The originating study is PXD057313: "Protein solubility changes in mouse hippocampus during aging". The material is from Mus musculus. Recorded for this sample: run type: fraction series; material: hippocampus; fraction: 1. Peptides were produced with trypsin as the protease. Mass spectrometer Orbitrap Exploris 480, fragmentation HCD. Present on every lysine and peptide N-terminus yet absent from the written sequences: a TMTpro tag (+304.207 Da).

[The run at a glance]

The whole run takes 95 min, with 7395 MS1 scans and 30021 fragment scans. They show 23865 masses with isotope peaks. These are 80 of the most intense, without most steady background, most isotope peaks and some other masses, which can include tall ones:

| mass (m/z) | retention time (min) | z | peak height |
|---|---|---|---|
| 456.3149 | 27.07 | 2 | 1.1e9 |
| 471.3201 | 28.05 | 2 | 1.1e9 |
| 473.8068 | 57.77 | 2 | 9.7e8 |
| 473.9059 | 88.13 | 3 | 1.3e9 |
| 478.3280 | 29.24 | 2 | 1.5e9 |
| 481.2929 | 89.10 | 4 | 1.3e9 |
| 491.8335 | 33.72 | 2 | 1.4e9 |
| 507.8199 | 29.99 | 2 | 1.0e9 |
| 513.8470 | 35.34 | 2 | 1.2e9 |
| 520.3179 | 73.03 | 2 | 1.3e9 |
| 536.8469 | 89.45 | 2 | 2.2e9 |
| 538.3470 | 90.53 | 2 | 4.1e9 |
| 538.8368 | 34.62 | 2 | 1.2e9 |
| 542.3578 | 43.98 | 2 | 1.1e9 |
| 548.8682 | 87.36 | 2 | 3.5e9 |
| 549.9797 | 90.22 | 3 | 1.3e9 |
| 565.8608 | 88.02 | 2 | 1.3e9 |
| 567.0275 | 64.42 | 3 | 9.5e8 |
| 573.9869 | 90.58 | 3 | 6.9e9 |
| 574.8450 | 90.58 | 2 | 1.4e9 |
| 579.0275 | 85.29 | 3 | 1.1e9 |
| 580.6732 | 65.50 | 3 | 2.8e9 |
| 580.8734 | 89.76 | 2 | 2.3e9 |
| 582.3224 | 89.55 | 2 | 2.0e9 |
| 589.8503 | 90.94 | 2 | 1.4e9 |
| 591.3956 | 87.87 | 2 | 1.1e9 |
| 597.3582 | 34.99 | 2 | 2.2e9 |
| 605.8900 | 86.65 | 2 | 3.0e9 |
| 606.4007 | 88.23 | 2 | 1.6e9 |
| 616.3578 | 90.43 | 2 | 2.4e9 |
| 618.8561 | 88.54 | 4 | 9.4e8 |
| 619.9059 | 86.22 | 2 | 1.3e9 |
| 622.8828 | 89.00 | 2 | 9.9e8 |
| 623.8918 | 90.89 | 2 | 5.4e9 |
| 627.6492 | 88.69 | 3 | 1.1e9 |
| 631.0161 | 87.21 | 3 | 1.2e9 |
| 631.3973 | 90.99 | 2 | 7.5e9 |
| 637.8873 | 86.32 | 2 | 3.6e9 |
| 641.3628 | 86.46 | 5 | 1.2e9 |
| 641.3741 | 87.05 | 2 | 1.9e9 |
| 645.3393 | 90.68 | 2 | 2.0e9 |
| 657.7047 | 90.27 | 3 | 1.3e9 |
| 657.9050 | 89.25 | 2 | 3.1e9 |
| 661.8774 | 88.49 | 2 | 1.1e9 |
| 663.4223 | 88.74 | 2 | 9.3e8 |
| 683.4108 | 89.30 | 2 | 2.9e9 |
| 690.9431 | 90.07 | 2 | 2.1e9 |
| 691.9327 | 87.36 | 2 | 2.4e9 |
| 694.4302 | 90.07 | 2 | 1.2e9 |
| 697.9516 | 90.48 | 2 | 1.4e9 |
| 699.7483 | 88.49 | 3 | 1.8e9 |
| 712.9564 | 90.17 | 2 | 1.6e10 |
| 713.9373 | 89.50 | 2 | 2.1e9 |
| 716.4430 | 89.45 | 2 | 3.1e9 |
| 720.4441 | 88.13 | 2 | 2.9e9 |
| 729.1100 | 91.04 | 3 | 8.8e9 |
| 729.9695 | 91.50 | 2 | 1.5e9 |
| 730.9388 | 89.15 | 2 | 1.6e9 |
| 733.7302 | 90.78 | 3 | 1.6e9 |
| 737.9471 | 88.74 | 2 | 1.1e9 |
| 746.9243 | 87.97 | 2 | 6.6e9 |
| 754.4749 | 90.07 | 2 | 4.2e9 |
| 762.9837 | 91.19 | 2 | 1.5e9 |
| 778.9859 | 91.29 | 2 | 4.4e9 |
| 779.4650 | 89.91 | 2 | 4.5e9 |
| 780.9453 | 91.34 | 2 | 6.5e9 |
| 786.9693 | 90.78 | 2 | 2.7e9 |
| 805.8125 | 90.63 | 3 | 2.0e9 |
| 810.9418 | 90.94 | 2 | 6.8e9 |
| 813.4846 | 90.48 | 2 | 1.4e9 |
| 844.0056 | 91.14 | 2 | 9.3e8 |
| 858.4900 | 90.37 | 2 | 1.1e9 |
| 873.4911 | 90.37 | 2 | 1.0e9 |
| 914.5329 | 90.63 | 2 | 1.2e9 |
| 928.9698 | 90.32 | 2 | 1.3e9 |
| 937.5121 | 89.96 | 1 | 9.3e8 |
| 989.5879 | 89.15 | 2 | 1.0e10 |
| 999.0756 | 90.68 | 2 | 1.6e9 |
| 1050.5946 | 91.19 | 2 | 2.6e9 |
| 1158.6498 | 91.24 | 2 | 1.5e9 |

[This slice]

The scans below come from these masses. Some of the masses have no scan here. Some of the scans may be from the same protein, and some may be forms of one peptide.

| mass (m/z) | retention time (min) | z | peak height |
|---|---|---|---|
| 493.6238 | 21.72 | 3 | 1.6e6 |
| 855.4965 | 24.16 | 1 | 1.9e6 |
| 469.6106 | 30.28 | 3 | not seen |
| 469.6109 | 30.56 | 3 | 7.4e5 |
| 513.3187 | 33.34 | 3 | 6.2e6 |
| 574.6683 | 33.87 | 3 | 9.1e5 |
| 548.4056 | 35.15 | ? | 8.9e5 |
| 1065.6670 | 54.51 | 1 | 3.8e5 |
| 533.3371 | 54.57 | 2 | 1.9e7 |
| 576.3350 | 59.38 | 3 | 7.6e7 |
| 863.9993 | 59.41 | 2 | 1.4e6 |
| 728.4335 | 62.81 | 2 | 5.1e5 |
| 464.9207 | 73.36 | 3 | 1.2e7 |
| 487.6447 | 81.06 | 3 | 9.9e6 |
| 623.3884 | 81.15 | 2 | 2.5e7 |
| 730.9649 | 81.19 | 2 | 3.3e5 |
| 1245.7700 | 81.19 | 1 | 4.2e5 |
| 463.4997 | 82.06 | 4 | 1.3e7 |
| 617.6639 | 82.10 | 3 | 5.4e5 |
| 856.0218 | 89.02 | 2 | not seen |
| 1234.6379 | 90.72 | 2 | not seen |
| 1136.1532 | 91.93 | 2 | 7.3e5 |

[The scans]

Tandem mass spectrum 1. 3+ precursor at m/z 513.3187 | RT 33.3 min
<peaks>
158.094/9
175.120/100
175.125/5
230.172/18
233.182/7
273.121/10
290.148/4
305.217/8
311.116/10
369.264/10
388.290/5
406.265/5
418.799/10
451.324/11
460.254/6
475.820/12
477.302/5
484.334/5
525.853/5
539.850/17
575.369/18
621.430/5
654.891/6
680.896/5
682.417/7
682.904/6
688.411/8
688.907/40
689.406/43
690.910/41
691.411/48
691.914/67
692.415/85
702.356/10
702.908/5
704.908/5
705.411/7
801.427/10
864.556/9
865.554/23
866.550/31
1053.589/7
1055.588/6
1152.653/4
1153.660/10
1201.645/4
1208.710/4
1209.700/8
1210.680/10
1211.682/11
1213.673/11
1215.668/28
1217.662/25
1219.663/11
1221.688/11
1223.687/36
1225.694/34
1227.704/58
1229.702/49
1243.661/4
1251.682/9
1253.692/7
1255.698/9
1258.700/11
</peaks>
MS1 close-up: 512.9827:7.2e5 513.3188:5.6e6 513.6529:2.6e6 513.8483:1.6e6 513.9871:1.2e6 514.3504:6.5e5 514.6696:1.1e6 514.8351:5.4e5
What each peak is: 175.12 -> y1 +R | 290.15 -> y2 +D | 460.25 -> y4 +AV | 702.36 -> y6 +NQ | 801.43 -> y7 +V | 369.26 -> b1²⁺ +K | 418.80 -> b2²⁺ +V | 475.82 -> b3²⁺ +N | 539.85 -> b4²⁺ +Q | 575.37 -> b5²⁺ +A | 682.42 -> b7²⁺ +VD | 158.09 -> y1-NH3 | 273.12 -> y2-NH3 | 305.22 -> whole tag
Peptide matches:
1) KVNQAVDR, confident
From: Synaptic vesicle glycoprotein 2C (Sv2c, Q69ZS6)

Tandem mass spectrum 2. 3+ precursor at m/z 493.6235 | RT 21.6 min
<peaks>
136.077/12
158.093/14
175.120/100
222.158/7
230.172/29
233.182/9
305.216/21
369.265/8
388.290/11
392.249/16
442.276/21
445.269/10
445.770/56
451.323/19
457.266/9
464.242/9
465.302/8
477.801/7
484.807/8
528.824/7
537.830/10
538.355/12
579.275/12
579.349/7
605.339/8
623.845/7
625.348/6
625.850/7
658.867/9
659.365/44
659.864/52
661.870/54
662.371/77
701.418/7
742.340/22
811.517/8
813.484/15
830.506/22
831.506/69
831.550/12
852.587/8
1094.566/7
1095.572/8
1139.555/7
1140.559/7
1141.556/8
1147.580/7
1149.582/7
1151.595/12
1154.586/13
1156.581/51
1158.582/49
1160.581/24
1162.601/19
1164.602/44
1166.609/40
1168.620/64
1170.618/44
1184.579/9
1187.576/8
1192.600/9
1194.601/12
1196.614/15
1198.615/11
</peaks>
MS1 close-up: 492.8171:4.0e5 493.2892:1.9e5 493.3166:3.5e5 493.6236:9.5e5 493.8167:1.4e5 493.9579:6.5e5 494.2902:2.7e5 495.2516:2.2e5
What each peak is: 175.12 -> y1 +R | 579.28 -> y5 | 742.34 -> y6 +Y | 369.27 -> b1²⁺ +K | 537.83 -> b4²⁺ +YSS | 158.09 -> y1-NH3 | 528.82 -> b4-H2O²⁺ | 579.35 -> b5-H2O²⁺ | 136.08 -> Y immonium | 305.22 -> whole tag
Peptide matches:
1) KYSSTER, fairly confident
From: DnaJ heat shock protein family (Hsp40) member C13 (Dnajc13, D4AFX7)

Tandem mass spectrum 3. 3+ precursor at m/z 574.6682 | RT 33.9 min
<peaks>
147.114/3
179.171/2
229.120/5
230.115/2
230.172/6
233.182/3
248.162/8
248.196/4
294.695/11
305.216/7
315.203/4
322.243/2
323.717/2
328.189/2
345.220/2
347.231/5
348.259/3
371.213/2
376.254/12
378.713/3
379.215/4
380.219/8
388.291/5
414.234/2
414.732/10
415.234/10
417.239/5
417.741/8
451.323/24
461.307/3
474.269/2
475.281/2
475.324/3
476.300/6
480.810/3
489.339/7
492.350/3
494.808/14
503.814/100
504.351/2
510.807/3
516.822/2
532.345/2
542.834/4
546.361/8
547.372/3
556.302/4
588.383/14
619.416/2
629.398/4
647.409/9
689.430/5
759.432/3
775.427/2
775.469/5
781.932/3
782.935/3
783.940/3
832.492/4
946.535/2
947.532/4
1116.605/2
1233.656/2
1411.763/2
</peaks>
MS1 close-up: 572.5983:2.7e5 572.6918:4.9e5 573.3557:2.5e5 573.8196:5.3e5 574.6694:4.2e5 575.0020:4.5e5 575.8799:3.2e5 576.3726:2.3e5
What each peak is: 451.32 -> y1 +K | 588.38 -> y2 +H | 294.70 -> y2²⁺ | 689.43 -> y3 +T | 345.22 -> y3²⁺ | 947.53 -> y6 +GNS | 474.27 -> y6²⁺ | 1233.66 -> y9 +GTQ | 376.25 -> b1 +A | 489.34 -> b2 +L | 546.36 -> b3 +G | 647.41 -> b4 +T | 775.47 -> b5 +Q | 832.49 -> b6 +G | 946.54 -> b7 +N | 759.43 -> y4-NH3 | 380.22 -> y4-NH3²⁺ | 629.40 -> b4-H2O | 1116.61 -> b9-H2O | 348.26 -> a1 | 619.42 -> a4 | 305.22 -> whole tag
Peptide matches:
1) ALGTQGNSTHK, confident
From: F-box/WD repeat-containing protein 9 (Fbxw9, F8VPX2)

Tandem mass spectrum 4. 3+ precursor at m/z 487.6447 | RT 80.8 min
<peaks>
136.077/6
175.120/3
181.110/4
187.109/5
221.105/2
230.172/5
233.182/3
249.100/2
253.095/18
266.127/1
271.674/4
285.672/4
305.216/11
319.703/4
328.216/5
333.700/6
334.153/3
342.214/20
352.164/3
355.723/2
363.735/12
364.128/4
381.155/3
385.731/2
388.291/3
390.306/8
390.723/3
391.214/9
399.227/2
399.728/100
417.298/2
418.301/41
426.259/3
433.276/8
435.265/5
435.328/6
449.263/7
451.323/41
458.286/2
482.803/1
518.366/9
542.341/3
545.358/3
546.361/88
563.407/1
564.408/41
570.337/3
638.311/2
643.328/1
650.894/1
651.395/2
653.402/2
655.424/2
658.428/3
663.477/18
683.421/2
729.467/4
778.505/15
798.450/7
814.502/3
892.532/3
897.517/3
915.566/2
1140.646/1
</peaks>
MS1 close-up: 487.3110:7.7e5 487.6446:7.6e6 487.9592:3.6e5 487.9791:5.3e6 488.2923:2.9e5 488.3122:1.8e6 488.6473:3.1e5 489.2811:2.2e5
What each peak is: 451.32 -> y1 +K | 564.41 -> y2 +L | 663.48 -> y3 +V | 778.51 -> y4 +D | 915.57 -> y5 +H | 458.29 -> y5²⁺ | 418.30 -> b1 +L | 546.36 -> b2 +Q | 683.42 -> b3 +H | 342.21 -> b3²⁺ | 798.45 -> b4 +D | 399.73 -> b4²⁺ | 897.52 -> b5 +V | 449.26 -> b5²⁺ | 333.70 -> b3-NH3²⁺ | 390.72 -> b4-H2O²⁺ | 391.21 -> b4-NH3²⁺ | 390.31 -> a1 | 518.37 -> a2 | 655.42 -> a3 | 253.10 -> HD internal | 266.13 -> QH internal | 352.16 -> HDV internal | 381.16 -> QHD internal | 305.22 -> whole tag
Peptide matches:
1) LQHDVLK, confident
From: Calcium uptake protein 1, mitochondrial (Micu1, Q8VCX5)
Probable co-eluting peptide: AGHYAASVIIR [z=3] - 175.12 -> y1 | 433.28 -> b2 | 570.34 -> b3 | 658.43 -> y6 | 729.47 -> y7 | 892.53 -> y8

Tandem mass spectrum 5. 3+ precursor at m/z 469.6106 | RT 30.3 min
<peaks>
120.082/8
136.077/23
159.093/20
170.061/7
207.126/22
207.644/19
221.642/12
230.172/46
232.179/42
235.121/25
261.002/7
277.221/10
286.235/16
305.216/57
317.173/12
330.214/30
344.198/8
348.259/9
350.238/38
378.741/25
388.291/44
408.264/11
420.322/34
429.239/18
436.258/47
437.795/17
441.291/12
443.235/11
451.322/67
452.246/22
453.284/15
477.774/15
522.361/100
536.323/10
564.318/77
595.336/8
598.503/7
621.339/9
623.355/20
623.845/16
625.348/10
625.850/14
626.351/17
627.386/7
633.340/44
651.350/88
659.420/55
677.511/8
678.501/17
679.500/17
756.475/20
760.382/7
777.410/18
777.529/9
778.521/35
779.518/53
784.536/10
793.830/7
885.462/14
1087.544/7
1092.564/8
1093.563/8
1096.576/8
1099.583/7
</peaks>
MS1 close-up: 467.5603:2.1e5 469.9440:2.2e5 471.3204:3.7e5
What each peak is: 451.32 -> y1 +K | 522.36 -> y2 +A | 659.42 -> y3 +H | 330.21 -> y3²⁺ | 756.48 -> y4 +P | 378.74 -> y4²⁺ | 436.26 -> b1 +M | 564.32 -> b2 +Q | 651.35 -> b3 +S | 885.46 -> b5 +PH | 443.24 -> b5²⁺ | 477.77 -> y6-NH3²⁺ | 633.34 -> b3-H2O | 408.26 -> a1 | 536.32 -> a2 | 623.36 -> a3 | 207.13 -> PH-CO internal | 235.12 -> PH internal | 305.22 -> whole tag
Peptide matches:
1) MQSPHAK, confident
From: Sphingomyelin phosphodiesterase 4 (Smpd4, Q6ZPR5)

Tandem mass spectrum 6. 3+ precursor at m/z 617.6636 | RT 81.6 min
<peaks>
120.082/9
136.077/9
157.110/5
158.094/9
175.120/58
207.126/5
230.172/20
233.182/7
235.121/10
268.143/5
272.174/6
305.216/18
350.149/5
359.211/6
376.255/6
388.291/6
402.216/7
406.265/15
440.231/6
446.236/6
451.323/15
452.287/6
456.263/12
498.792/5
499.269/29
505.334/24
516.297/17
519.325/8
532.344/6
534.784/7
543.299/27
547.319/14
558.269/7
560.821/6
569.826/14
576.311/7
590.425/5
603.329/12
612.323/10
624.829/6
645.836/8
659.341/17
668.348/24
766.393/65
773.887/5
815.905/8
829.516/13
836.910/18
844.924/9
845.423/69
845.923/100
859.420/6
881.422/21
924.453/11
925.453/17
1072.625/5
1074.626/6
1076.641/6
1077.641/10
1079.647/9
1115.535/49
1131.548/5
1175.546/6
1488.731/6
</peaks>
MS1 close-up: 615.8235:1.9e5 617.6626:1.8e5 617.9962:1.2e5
What each peak is: 175.12 -> y1 +R | 516.30 -> y4 +PPF | 603.33 -> y5 +S | 766.39 -> y6 +Y | 881.42 -> y7 +D | 1115.54 -> y9 +PH | 558.27 -> y9²⁺ | 452.29 -> b1 +F | 543.30 -> b6²⁺ | 624.83 -> b7²⁺ +Y | 668.35 -> b8²⁺ +S | 157.11 -> y1-H2O | 158.09 -> y1-NH3 | 402.22 -> y3-NH3 | 499.27 -> y4-NH3 | 534.78 -> b6-NH3²⁺ | 659.34 -> b8-H2O²⁺ | 207.13 -> PH-CO internal | 235.12 -> PH internal | 350.15 -> PHD internal | 120.08 -> F immonium | 136.08 -> Y immonium | 305.22 -> whole tag
Peptide matches:
1) FQRPHDYSPPFR, confident
From: Glutamate receptor ionotropic, NMDA 2A (Grin2a, P35436)

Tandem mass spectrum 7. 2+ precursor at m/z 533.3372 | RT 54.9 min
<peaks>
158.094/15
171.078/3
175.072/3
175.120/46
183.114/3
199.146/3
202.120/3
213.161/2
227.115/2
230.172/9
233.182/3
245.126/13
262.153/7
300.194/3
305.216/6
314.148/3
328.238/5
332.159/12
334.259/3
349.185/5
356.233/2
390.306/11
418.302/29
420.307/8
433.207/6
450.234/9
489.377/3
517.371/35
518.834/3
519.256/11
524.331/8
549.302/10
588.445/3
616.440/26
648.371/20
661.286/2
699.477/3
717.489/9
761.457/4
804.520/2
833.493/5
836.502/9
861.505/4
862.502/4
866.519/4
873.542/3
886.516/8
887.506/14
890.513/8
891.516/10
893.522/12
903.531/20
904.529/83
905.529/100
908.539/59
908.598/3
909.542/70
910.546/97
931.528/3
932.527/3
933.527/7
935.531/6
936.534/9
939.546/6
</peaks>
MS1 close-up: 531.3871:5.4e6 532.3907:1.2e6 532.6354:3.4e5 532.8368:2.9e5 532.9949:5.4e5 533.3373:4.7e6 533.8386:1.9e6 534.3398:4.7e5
What each peak is: 175.12 -> y1 +R | 262.15 -> y2 +S | 349.19 -> y3 +S | 450.23 -> y4 +T | 549.30 -> y5 +V | 648.37 -> y6 +V | 418.30 -> b1 +L | 517.37 -> b2 +V | 616.44 -> b3 +V | 717.49 -> b4 +T | 804.52 -> b5 +S | 158.09 -> y1-NH3 | 245.13 -> y2-NH3 | 332.16 -> y3-NH3 | 433.21 -> y4-NH3 | 699.48 -> b4-H2O | 873.54 -> b6-H2O | 390.31 -> a1 | 489.38 -> a2 | 588.45 -> a3 | 524.33 -> precursor-H2O²⁺ | 300.19 -> VVT internal | 305.22 -> whole tag
Peptide matches:
1) LVVTSSR, confident
From: WD repeat-containing protein 37 (Wdr37, Q8CBE3)

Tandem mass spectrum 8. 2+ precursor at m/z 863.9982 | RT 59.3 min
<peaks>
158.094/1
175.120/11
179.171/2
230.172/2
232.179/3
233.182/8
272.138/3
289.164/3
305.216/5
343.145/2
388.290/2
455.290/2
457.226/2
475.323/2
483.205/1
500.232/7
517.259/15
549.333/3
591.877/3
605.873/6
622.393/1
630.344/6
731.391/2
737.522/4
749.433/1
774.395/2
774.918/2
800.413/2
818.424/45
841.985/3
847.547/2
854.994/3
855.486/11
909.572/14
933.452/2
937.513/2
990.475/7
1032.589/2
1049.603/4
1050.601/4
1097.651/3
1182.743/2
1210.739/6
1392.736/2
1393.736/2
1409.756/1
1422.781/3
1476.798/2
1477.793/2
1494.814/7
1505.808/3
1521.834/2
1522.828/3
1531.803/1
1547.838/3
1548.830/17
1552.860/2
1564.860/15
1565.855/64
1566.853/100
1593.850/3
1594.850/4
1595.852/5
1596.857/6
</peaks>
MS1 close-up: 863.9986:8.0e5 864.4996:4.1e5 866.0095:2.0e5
What each peak is: 175.12 -> y1 +R | 289.16 -> y2 +N | 517.26 -> y4 +PM | 630.34 -> y5 +L | 731.39 -> y6 +T | 818.42 -> y7 +S | 933.45 -> y8 +D | 990.48 -> y9 +G | 737.52 -> b1 +K | 909.57 -> b3 +GD | 1097.65 -> b5 +ST | 549.33 -> b5²⁺ | 1210.74 -> b6 +L | 605.87 -> b6²⁺ | 158.09 -> y1-NH3 | 272.14 -> y2-NH3 | 500.23 -> y4-NH3 | 800.41 -> y7-H2O | 1182.74 -> a6 | 854.99 -> precursor-H2O²⁺ | 855.49 -> precursor-NH3²⁺ | 343.15 -> PMN internal | 305.22 -> whole tag
Peptide matches:
1) KGDSTLPMNR, confident
From: Glutamate receptor ionotropic, NMDA 2A (Grin2a, P35436)

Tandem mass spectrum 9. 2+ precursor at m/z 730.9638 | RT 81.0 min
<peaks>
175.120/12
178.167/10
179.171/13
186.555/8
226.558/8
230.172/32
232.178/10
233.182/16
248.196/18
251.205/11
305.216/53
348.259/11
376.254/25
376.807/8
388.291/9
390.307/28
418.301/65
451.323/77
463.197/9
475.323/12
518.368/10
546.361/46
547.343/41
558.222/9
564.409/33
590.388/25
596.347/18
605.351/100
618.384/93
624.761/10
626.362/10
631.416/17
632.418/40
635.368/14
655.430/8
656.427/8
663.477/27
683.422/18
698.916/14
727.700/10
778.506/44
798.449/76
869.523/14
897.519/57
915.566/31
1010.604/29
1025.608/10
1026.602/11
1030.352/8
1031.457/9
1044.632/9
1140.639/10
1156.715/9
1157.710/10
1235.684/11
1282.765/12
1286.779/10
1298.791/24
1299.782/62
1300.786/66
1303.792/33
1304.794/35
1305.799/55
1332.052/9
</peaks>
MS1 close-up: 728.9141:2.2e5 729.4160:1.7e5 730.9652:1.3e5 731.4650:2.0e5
The same neutral mass as scan 4, at another charge and at about the same time. The peaks in common include scan 4's b3, b4, b5, y1, y2, y3, y4 and y5.
What each peak is: 451.32 -> y1 +K | 564.41 -> y2 +L | 663.48 -> y3 +V | 778.51 -> y4 +D | 915.57 -> y5 +H | 418.30 -> b1 +L | 546.36 -> b2 +Q | 683.42 -> b3 +H | 798.45 -> b4 +D | 897.52 -> b5 +V | 1010.60 -> b6 +L | 1025.61 -> y6-H2O | 1026.60 -> y6-NH3 | 390.31 -> a1 | 518.37 -> a2 | 655.43 -> a3 | 869.52 -> a5 | 305.22 -> whole tag
Peptide matches:
1) LQHDVLK, confident
From: Calcium uptake protein 1, mitochondrial (Micu1, Q8VCX5)

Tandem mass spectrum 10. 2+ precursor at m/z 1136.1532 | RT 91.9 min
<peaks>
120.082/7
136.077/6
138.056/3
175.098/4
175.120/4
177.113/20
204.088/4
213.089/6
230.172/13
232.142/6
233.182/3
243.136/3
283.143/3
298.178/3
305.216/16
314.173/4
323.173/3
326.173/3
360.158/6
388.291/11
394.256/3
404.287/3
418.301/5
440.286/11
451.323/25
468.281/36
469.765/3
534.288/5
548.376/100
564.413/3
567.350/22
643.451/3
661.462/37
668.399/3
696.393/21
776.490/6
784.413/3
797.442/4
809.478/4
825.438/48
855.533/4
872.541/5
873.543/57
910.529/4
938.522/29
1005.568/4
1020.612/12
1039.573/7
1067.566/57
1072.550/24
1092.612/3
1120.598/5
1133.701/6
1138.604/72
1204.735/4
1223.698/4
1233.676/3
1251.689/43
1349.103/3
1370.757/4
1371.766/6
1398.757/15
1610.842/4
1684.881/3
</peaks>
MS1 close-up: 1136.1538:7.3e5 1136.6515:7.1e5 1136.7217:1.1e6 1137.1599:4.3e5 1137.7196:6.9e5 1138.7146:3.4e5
What each peak is: 451.32 -> y1 +K | 548.38 -> y2 +P | 661.46 -> y3 +L | 776.49 -> y4 +D | 873.54 -> y5 +P | 1020.61 -> y6 +F | 1133.70 -> y7 +L | 1204.74 -> y8 +A | 468.28 -> b1 +Y | 567.35 -> b2 +V | 696.39 -> b3 +E | 825.44 -> b4 +E | 938.52 -> b5 +L | 1067.57 -> b6 +E | 1138.60 -> b7 +A | 1251.69 -> b8 +L | 1398.76 -> b9 +F | 1610.84 -> b11 +PD | 643.45 -> y3-H2O | 855.53 -> y5-H2O | 1120.60 -> b7-H2O | 1233.68 -> b8-H2O | 440.29 -> a1 | 668.40 -> a3 | 797.44 -> a4 | 910.53 -> a5 | 1039.57 -> a6 | 1223.70 -> a8 | 1370.76 -> a9 | 213.09 -> PD internal | 243.14 -> EL internal | 314.17 -> LEA internal | 326.17 -> PDL internal | 360.16 -> FPD internal | 120.08 -> F immonium | 136.08 -> Y immonium | 305.22 -> whole tag | 1371.77 -> a9 13C
Peptide matches:
1) YVEELEALFPDLPK, confident
From: Exopolyphosphatase PRUNE1 (Prune1, Q8BIW1)

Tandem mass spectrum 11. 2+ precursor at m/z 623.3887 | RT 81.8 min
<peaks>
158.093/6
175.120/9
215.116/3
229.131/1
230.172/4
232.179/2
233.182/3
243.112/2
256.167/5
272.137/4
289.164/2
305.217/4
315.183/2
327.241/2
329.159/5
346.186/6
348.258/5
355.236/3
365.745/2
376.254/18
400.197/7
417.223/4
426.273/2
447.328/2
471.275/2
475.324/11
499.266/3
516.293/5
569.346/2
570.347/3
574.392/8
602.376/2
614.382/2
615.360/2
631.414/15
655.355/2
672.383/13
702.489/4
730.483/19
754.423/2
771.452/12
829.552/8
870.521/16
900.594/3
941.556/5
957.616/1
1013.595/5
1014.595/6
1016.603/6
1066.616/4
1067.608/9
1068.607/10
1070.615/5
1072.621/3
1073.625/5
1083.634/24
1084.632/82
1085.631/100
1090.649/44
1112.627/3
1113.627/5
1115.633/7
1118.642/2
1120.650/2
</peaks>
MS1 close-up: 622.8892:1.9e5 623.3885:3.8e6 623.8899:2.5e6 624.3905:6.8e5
What each peak is: 175.12 -> y1 +R | 289.16 -> y3 +GG | 346.19 -> y4 +G | 417.22 -> y5 +A | 516.29 -> y6 +V | 615.36 -> y7 +V | 672.38 -> y8 +G | 771.45 -> y9 +V | 870.52 -> y10 +V | 376.25 -> b1 +A | 475.32 -> b2 +V | 574.39 -> b3 +V | 631.41 -> b4 +G | 730.48 -> b5 +V | 829.55 -> b6 +V | 900.59 -> b7 +A | 957.62 -> b8 +G | 158.09 -> y1-NH3 | 215.12 -> y2-NH3 | 272.14 -> y3-NH3 | 329.16 -> y4-NH3 | 400.20 -> y5-NH3 | 499.27 -> y6-NH3 | 655.36 -> y8-NH3 | 754.42 -> y9-NH3 | 348.26 -> a1 | 447.33 -> a2 | 702.49 -> a5 | 614.38 -> precursor-H2O²⁺ | 243.11 -> AGGG internal | 256.17 -> VVG internal | 355.24 -> VVGV internal | 305.22 -> whole tag
Peptide matches:
1) AVVGVVAGGGR, confident
From: Large ribosomal subunit protein uL2 (Rpl8, P62918)

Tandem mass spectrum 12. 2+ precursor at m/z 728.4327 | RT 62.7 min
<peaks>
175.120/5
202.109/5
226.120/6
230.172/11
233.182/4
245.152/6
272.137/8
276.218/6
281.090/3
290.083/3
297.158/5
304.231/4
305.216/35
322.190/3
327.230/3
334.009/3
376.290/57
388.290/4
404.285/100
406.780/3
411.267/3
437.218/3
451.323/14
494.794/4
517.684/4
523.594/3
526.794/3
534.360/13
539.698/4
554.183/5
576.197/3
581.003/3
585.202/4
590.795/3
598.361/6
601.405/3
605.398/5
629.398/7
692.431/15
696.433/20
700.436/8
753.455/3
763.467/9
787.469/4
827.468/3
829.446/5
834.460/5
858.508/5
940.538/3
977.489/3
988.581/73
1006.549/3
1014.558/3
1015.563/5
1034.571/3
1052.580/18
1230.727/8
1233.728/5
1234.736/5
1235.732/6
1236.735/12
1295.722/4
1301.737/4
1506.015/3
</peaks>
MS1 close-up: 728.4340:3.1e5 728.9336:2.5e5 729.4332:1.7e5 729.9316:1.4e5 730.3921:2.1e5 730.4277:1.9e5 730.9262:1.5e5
What each peak is: 451.32 -> y1 +K | 598.36 -> y2 +M[Oxidation] | 827.47 -> y5 +ASA | 1052.58 -> y7 +PQ | 526.79 -> y7²⁺ | 404.29 -> b1 +V | 629.40 -> b3 +PQ | 700.44 -> b4 +A | 787.47 -> b5 +S | 858.51 -> b6 +A | 534.36 -> y2-CH4SO | 605.40 -> y3-CH4SO | 692.43 -> y4-CH4SO | 763.47 -> y5-CH4SO | 988.58 -> y7-CH4SO | 1034.57 -> y7-H2O | 494.79 -> y7-CH4SO²⁺ | 376.29 -> a1 | 601.41 -> a3 | 696.43 -> precursor-CH4SO²⁺ | 297.16 -> PQA internal | 305.22 -> whole tag
Peptide matches:
1) VPQASAM[Oxidation]K, confident
From: Putative adenosylhomocysteinase 3 (Ahcyl2, Q68FL4)

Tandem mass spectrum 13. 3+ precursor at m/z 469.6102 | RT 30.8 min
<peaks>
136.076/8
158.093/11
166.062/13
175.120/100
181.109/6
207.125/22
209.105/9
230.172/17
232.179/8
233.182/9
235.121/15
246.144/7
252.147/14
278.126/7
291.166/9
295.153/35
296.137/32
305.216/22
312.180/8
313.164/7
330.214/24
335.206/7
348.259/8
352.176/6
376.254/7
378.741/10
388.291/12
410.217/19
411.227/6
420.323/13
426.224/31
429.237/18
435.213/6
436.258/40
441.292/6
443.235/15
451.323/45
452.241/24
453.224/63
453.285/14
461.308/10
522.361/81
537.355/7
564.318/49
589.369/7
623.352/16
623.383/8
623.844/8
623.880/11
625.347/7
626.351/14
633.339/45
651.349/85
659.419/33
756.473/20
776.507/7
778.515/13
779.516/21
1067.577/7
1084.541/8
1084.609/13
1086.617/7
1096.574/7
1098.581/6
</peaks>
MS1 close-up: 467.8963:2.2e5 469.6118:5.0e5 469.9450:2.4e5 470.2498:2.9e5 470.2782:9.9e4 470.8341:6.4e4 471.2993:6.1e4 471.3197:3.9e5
Same precursor as scan 5. Recurring here: that scan's b3, b5²⁺, y1, y2, y3, y3²⁺, y4 and y4²⁺.
What each peak is: 451.32 -> y1 +K | 522.36 -> y2 +A | 659.42 -> y3 +H | 330.21 -> y3²⁺ | 756.47 -> y4 +P | 378.74 -> y4²⁺ | 436.26 -> b1 +M | 564.32 -> b2 +Q | 651.35 -> b3 +S | 443.24 -> b5²⁺ +PH | 633.34 -> b3-H2O | 623.35 -> a3 | 305.22 -> whole tag
Peptide matches:
1) MQSPHAK, confident
From: Sphingomyelin phosphodiesterase 4 (Smpd4, Q6ZPR5)

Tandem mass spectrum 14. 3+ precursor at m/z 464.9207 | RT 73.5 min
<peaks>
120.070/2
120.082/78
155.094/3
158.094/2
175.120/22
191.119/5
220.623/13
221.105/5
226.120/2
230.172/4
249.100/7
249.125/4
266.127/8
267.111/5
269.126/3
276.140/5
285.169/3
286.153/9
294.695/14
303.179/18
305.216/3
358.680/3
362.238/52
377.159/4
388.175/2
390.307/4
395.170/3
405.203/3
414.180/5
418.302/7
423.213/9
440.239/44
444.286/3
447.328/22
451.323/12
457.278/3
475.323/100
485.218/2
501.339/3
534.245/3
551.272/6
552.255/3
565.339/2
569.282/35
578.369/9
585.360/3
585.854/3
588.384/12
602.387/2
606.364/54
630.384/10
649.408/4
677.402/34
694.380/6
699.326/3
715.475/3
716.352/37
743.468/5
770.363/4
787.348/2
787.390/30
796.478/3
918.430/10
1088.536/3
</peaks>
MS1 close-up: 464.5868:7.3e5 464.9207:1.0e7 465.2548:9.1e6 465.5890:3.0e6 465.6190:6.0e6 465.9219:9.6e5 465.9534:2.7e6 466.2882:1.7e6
What each peak is: 175.12 -> y1 +R | 303.18 -> y2 +Q | 440.24 -> y3 +H | 220.62 -> y3²⁺ | 569.28 -> y4 +E | 716.35 -> y5 +F | 358.68 -> y5²⁺ | 787.39 -> y6 +A | 918.43 -> y7 +M | 362.24 -> b1 +G | 475.32 -> b2 +L | 606.36 -> b3 +M | 677.40 -> b4 +A | 158.09 -> y1-NH3 | 285.17 -> y2-H2O | 286.15 -> y2-NH3 | 423.21 -> y3-NH3 | 551.27 -> y4-H2O | 552.26 -> y4-NH3 | 276.14 -> y4-H2O²⁺ | 699.33 -> y5-NH3 | 770.36 -> y6-NH3 | 447.33 -> a2 | 578.37 -> a3 | 649.41 -> a4 | 249.10 -> EH-H2O internal | 266.13 -> HQ internal | 267.11 -> EH internal | 377.16 -> EHQ-H2O internal | 395.17 -> EHQ internal | 414.18 -> FEH internal | 485.22 -> AFEH internal | 120.08 -> F immonium | 305.22 -> whole tag
Peptide matches:
1) GLMAFEHQR, confident
From: Neutral alpha-glucosidase AB (Ganab, Q8BHN3)

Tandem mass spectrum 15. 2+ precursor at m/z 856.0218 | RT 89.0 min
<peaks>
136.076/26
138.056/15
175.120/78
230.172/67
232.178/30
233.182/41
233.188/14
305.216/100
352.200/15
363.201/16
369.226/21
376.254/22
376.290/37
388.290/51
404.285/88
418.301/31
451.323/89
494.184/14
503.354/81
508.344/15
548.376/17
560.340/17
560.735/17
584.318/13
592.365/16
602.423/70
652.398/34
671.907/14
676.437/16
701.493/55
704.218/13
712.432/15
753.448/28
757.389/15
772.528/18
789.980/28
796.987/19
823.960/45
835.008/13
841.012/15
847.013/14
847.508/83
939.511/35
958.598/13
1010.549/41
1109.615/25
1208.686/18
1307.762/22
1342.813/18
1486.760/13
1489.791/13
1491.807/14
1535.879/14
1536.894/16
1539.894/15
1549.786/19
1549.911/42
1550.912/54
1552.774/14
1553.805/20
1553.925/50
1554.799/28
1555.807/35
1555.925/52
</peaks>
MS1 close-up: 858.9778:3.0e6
What each peak is: 451.32 -> y1 +K | 508.34 -> y2 +G | 652.40 -> y4 +GS | 753.45 -> y5 +T | 939.51 -> y7 +GE | 1010.55 -> y8 +A | 1109.62 -> y9 +V | 1208.69 -> y10 +V | 1307.76 -> y11 +V | 404.29 -> b1 +V | 503.35 -> b2 +V | 602.42 -> b3 +V | 701.49 -> b4 +V | 772.53 -> b5 +A | 958.60 -> b7 +GE | 376.29 -> a1 | 847.01 -> precursor-H2O²⁺ | 847.51 -> precursor-NH3²⁺ | 305.22 -> whole tag
Peptide matches:
1) VVVVAGETGSGK, confident
From: ATP-dependent RNA helicase DHX29 (Dhx29, Q6PGC1)

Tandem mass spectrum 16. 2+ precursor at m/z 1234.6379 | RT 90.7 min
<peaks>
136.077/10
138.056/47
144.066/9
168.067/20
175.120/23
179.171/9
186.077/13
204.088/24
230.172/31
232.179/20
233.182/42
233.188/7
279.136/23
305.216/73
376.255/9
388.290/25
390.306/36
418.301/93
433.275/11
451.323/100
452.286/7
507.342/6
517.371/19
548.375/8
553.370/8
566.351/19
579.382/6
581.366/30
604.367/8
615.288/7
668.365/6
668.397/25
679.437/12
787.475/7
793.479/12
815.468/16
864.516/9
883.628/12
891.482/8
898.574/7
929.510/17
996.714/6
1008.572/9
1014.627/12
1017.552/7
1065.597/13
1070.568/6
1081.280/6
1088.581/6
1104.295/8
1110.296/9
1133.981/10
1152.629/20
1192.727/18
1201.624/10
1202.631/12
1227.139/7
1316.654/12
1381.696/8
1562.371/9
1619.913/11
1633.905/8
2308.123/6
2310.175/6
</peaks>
What each peak is: 451.32 -> y1 +K | 566.35 -> y2 +D | 679.44 -> y3 +L | 793.48 -> y4 +N | 864.52 -> y5 +A | 1008.57 -> y7 +GS | 1065.60 -> y8 +G | 1152.63 -> y9 +S | 1381.70 -> y11 +ND | 418.30 -> b1 +I | 581.37 -> b2 +Y | 668.40 -> b3 +S | 815.47 -> b4 +F | 929.51 -> b5 +N | 1201.62 -> b8 +SAN | 1316.65 -> b9 +D | 390.31 -> a1 | 553.37 -> a2 | 787.48 -> a4 | 136.08 -> Y immonium | 305.22 -> whole tag | 1202.63 -> b8 13C
Peptide matches:
1) IYSFNSANDSGGSANLDK, confident
From: ATP-dependent RNA helicase DHX29 (Dhx29, Q6PGC1)

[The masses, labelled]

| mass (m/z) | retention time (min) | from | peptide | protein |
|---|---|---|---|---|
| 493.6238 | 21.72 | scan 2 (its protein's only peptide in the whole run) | KYSSTER | Dnajc13 (rests on one peptide) |
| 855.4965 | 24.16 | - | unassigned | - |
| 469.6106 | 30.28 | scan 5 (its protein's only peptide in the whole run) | MQSPHAK | Smpd4 (rests on one peptide) |
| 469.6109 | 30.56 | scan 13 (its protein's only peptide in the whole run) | MQSPHAK | Smpd4 (rests on one peptide) |
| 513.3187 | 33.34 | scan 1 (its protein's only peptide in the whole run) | KVNQAVDR | Sv2c (rests on one peptide) |
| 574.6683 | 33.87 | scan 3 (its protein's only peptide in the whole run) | ALGTQGNSTHK | Fbxw9 (rests on one peptide) |
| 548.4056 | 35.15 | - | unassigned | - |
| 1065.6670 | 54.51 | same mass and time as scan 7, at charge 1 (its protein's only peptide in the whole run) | LVVTSSR | Wdr37 (rests on one peptide) |
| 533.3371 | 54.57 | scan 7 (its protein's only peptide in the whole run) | LVVTSSR | Wdr37 (rests on one peptide) |
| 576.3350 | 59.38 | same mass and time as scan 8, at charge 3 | KGDSTLPMNR | Grin2a |
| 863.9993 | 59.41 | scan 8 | KGDSTLPMNR | Grin2a |
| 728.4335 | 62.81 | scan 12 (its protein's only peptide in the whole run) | VPQASAM[Oxidation]K | Ahcyl2 (rests on one peptide) |
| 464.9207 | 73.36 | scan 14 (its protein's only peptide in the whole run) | GLMAFEHQR | Ganab (rests on one peptide) |
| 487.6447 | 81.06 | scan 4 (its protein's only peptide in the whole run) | LQHDVLK | Micu1 (rests on one peptide) |
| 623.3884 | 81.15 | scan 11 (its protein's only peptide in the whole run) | AVVGVVAGGGR | Rpl8 (rests on one peptide) |
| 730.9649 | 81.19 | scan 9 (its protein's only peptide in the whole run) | LQHDVLK | Micu1 (rests on one peptide) |
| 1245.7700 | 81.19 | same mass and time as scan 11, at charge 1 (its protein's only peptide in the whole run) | AVVGVVAGGGR | Rpl8 (rests on one peptide) |
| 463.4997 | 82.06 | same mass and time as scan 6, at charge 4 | FQRPHDYSPPFR | Grin2a |
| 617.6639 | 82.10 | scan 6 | FQRPHDYSPPFR | Grin2a |
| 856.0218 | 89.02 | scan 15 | VVVVAGETGSGK | Dhx29 |
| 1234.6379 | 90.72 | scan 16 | IYSFNSANDSGGSANLDK | Dhx29 |
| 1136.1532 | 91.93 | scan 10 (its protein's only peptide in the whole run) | YVEELEALFPDLPK | Prune1 (rests on one peptide) |

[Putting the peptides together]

- Scans 6 and 8: 2 peptides of Glutamate receptor ionotropic, NMDA 2A (Grin2a, P35436). These scans cover residues 670-681 and 1160-1169 of its 1464 residues.
- Scans 15 and 16: 2 peptides of ATP-dependent RNA helicase DHX29 (Dhx29, Q6PGC1). These scans cover residues 64-81 and 589-600 of its 1365 residues.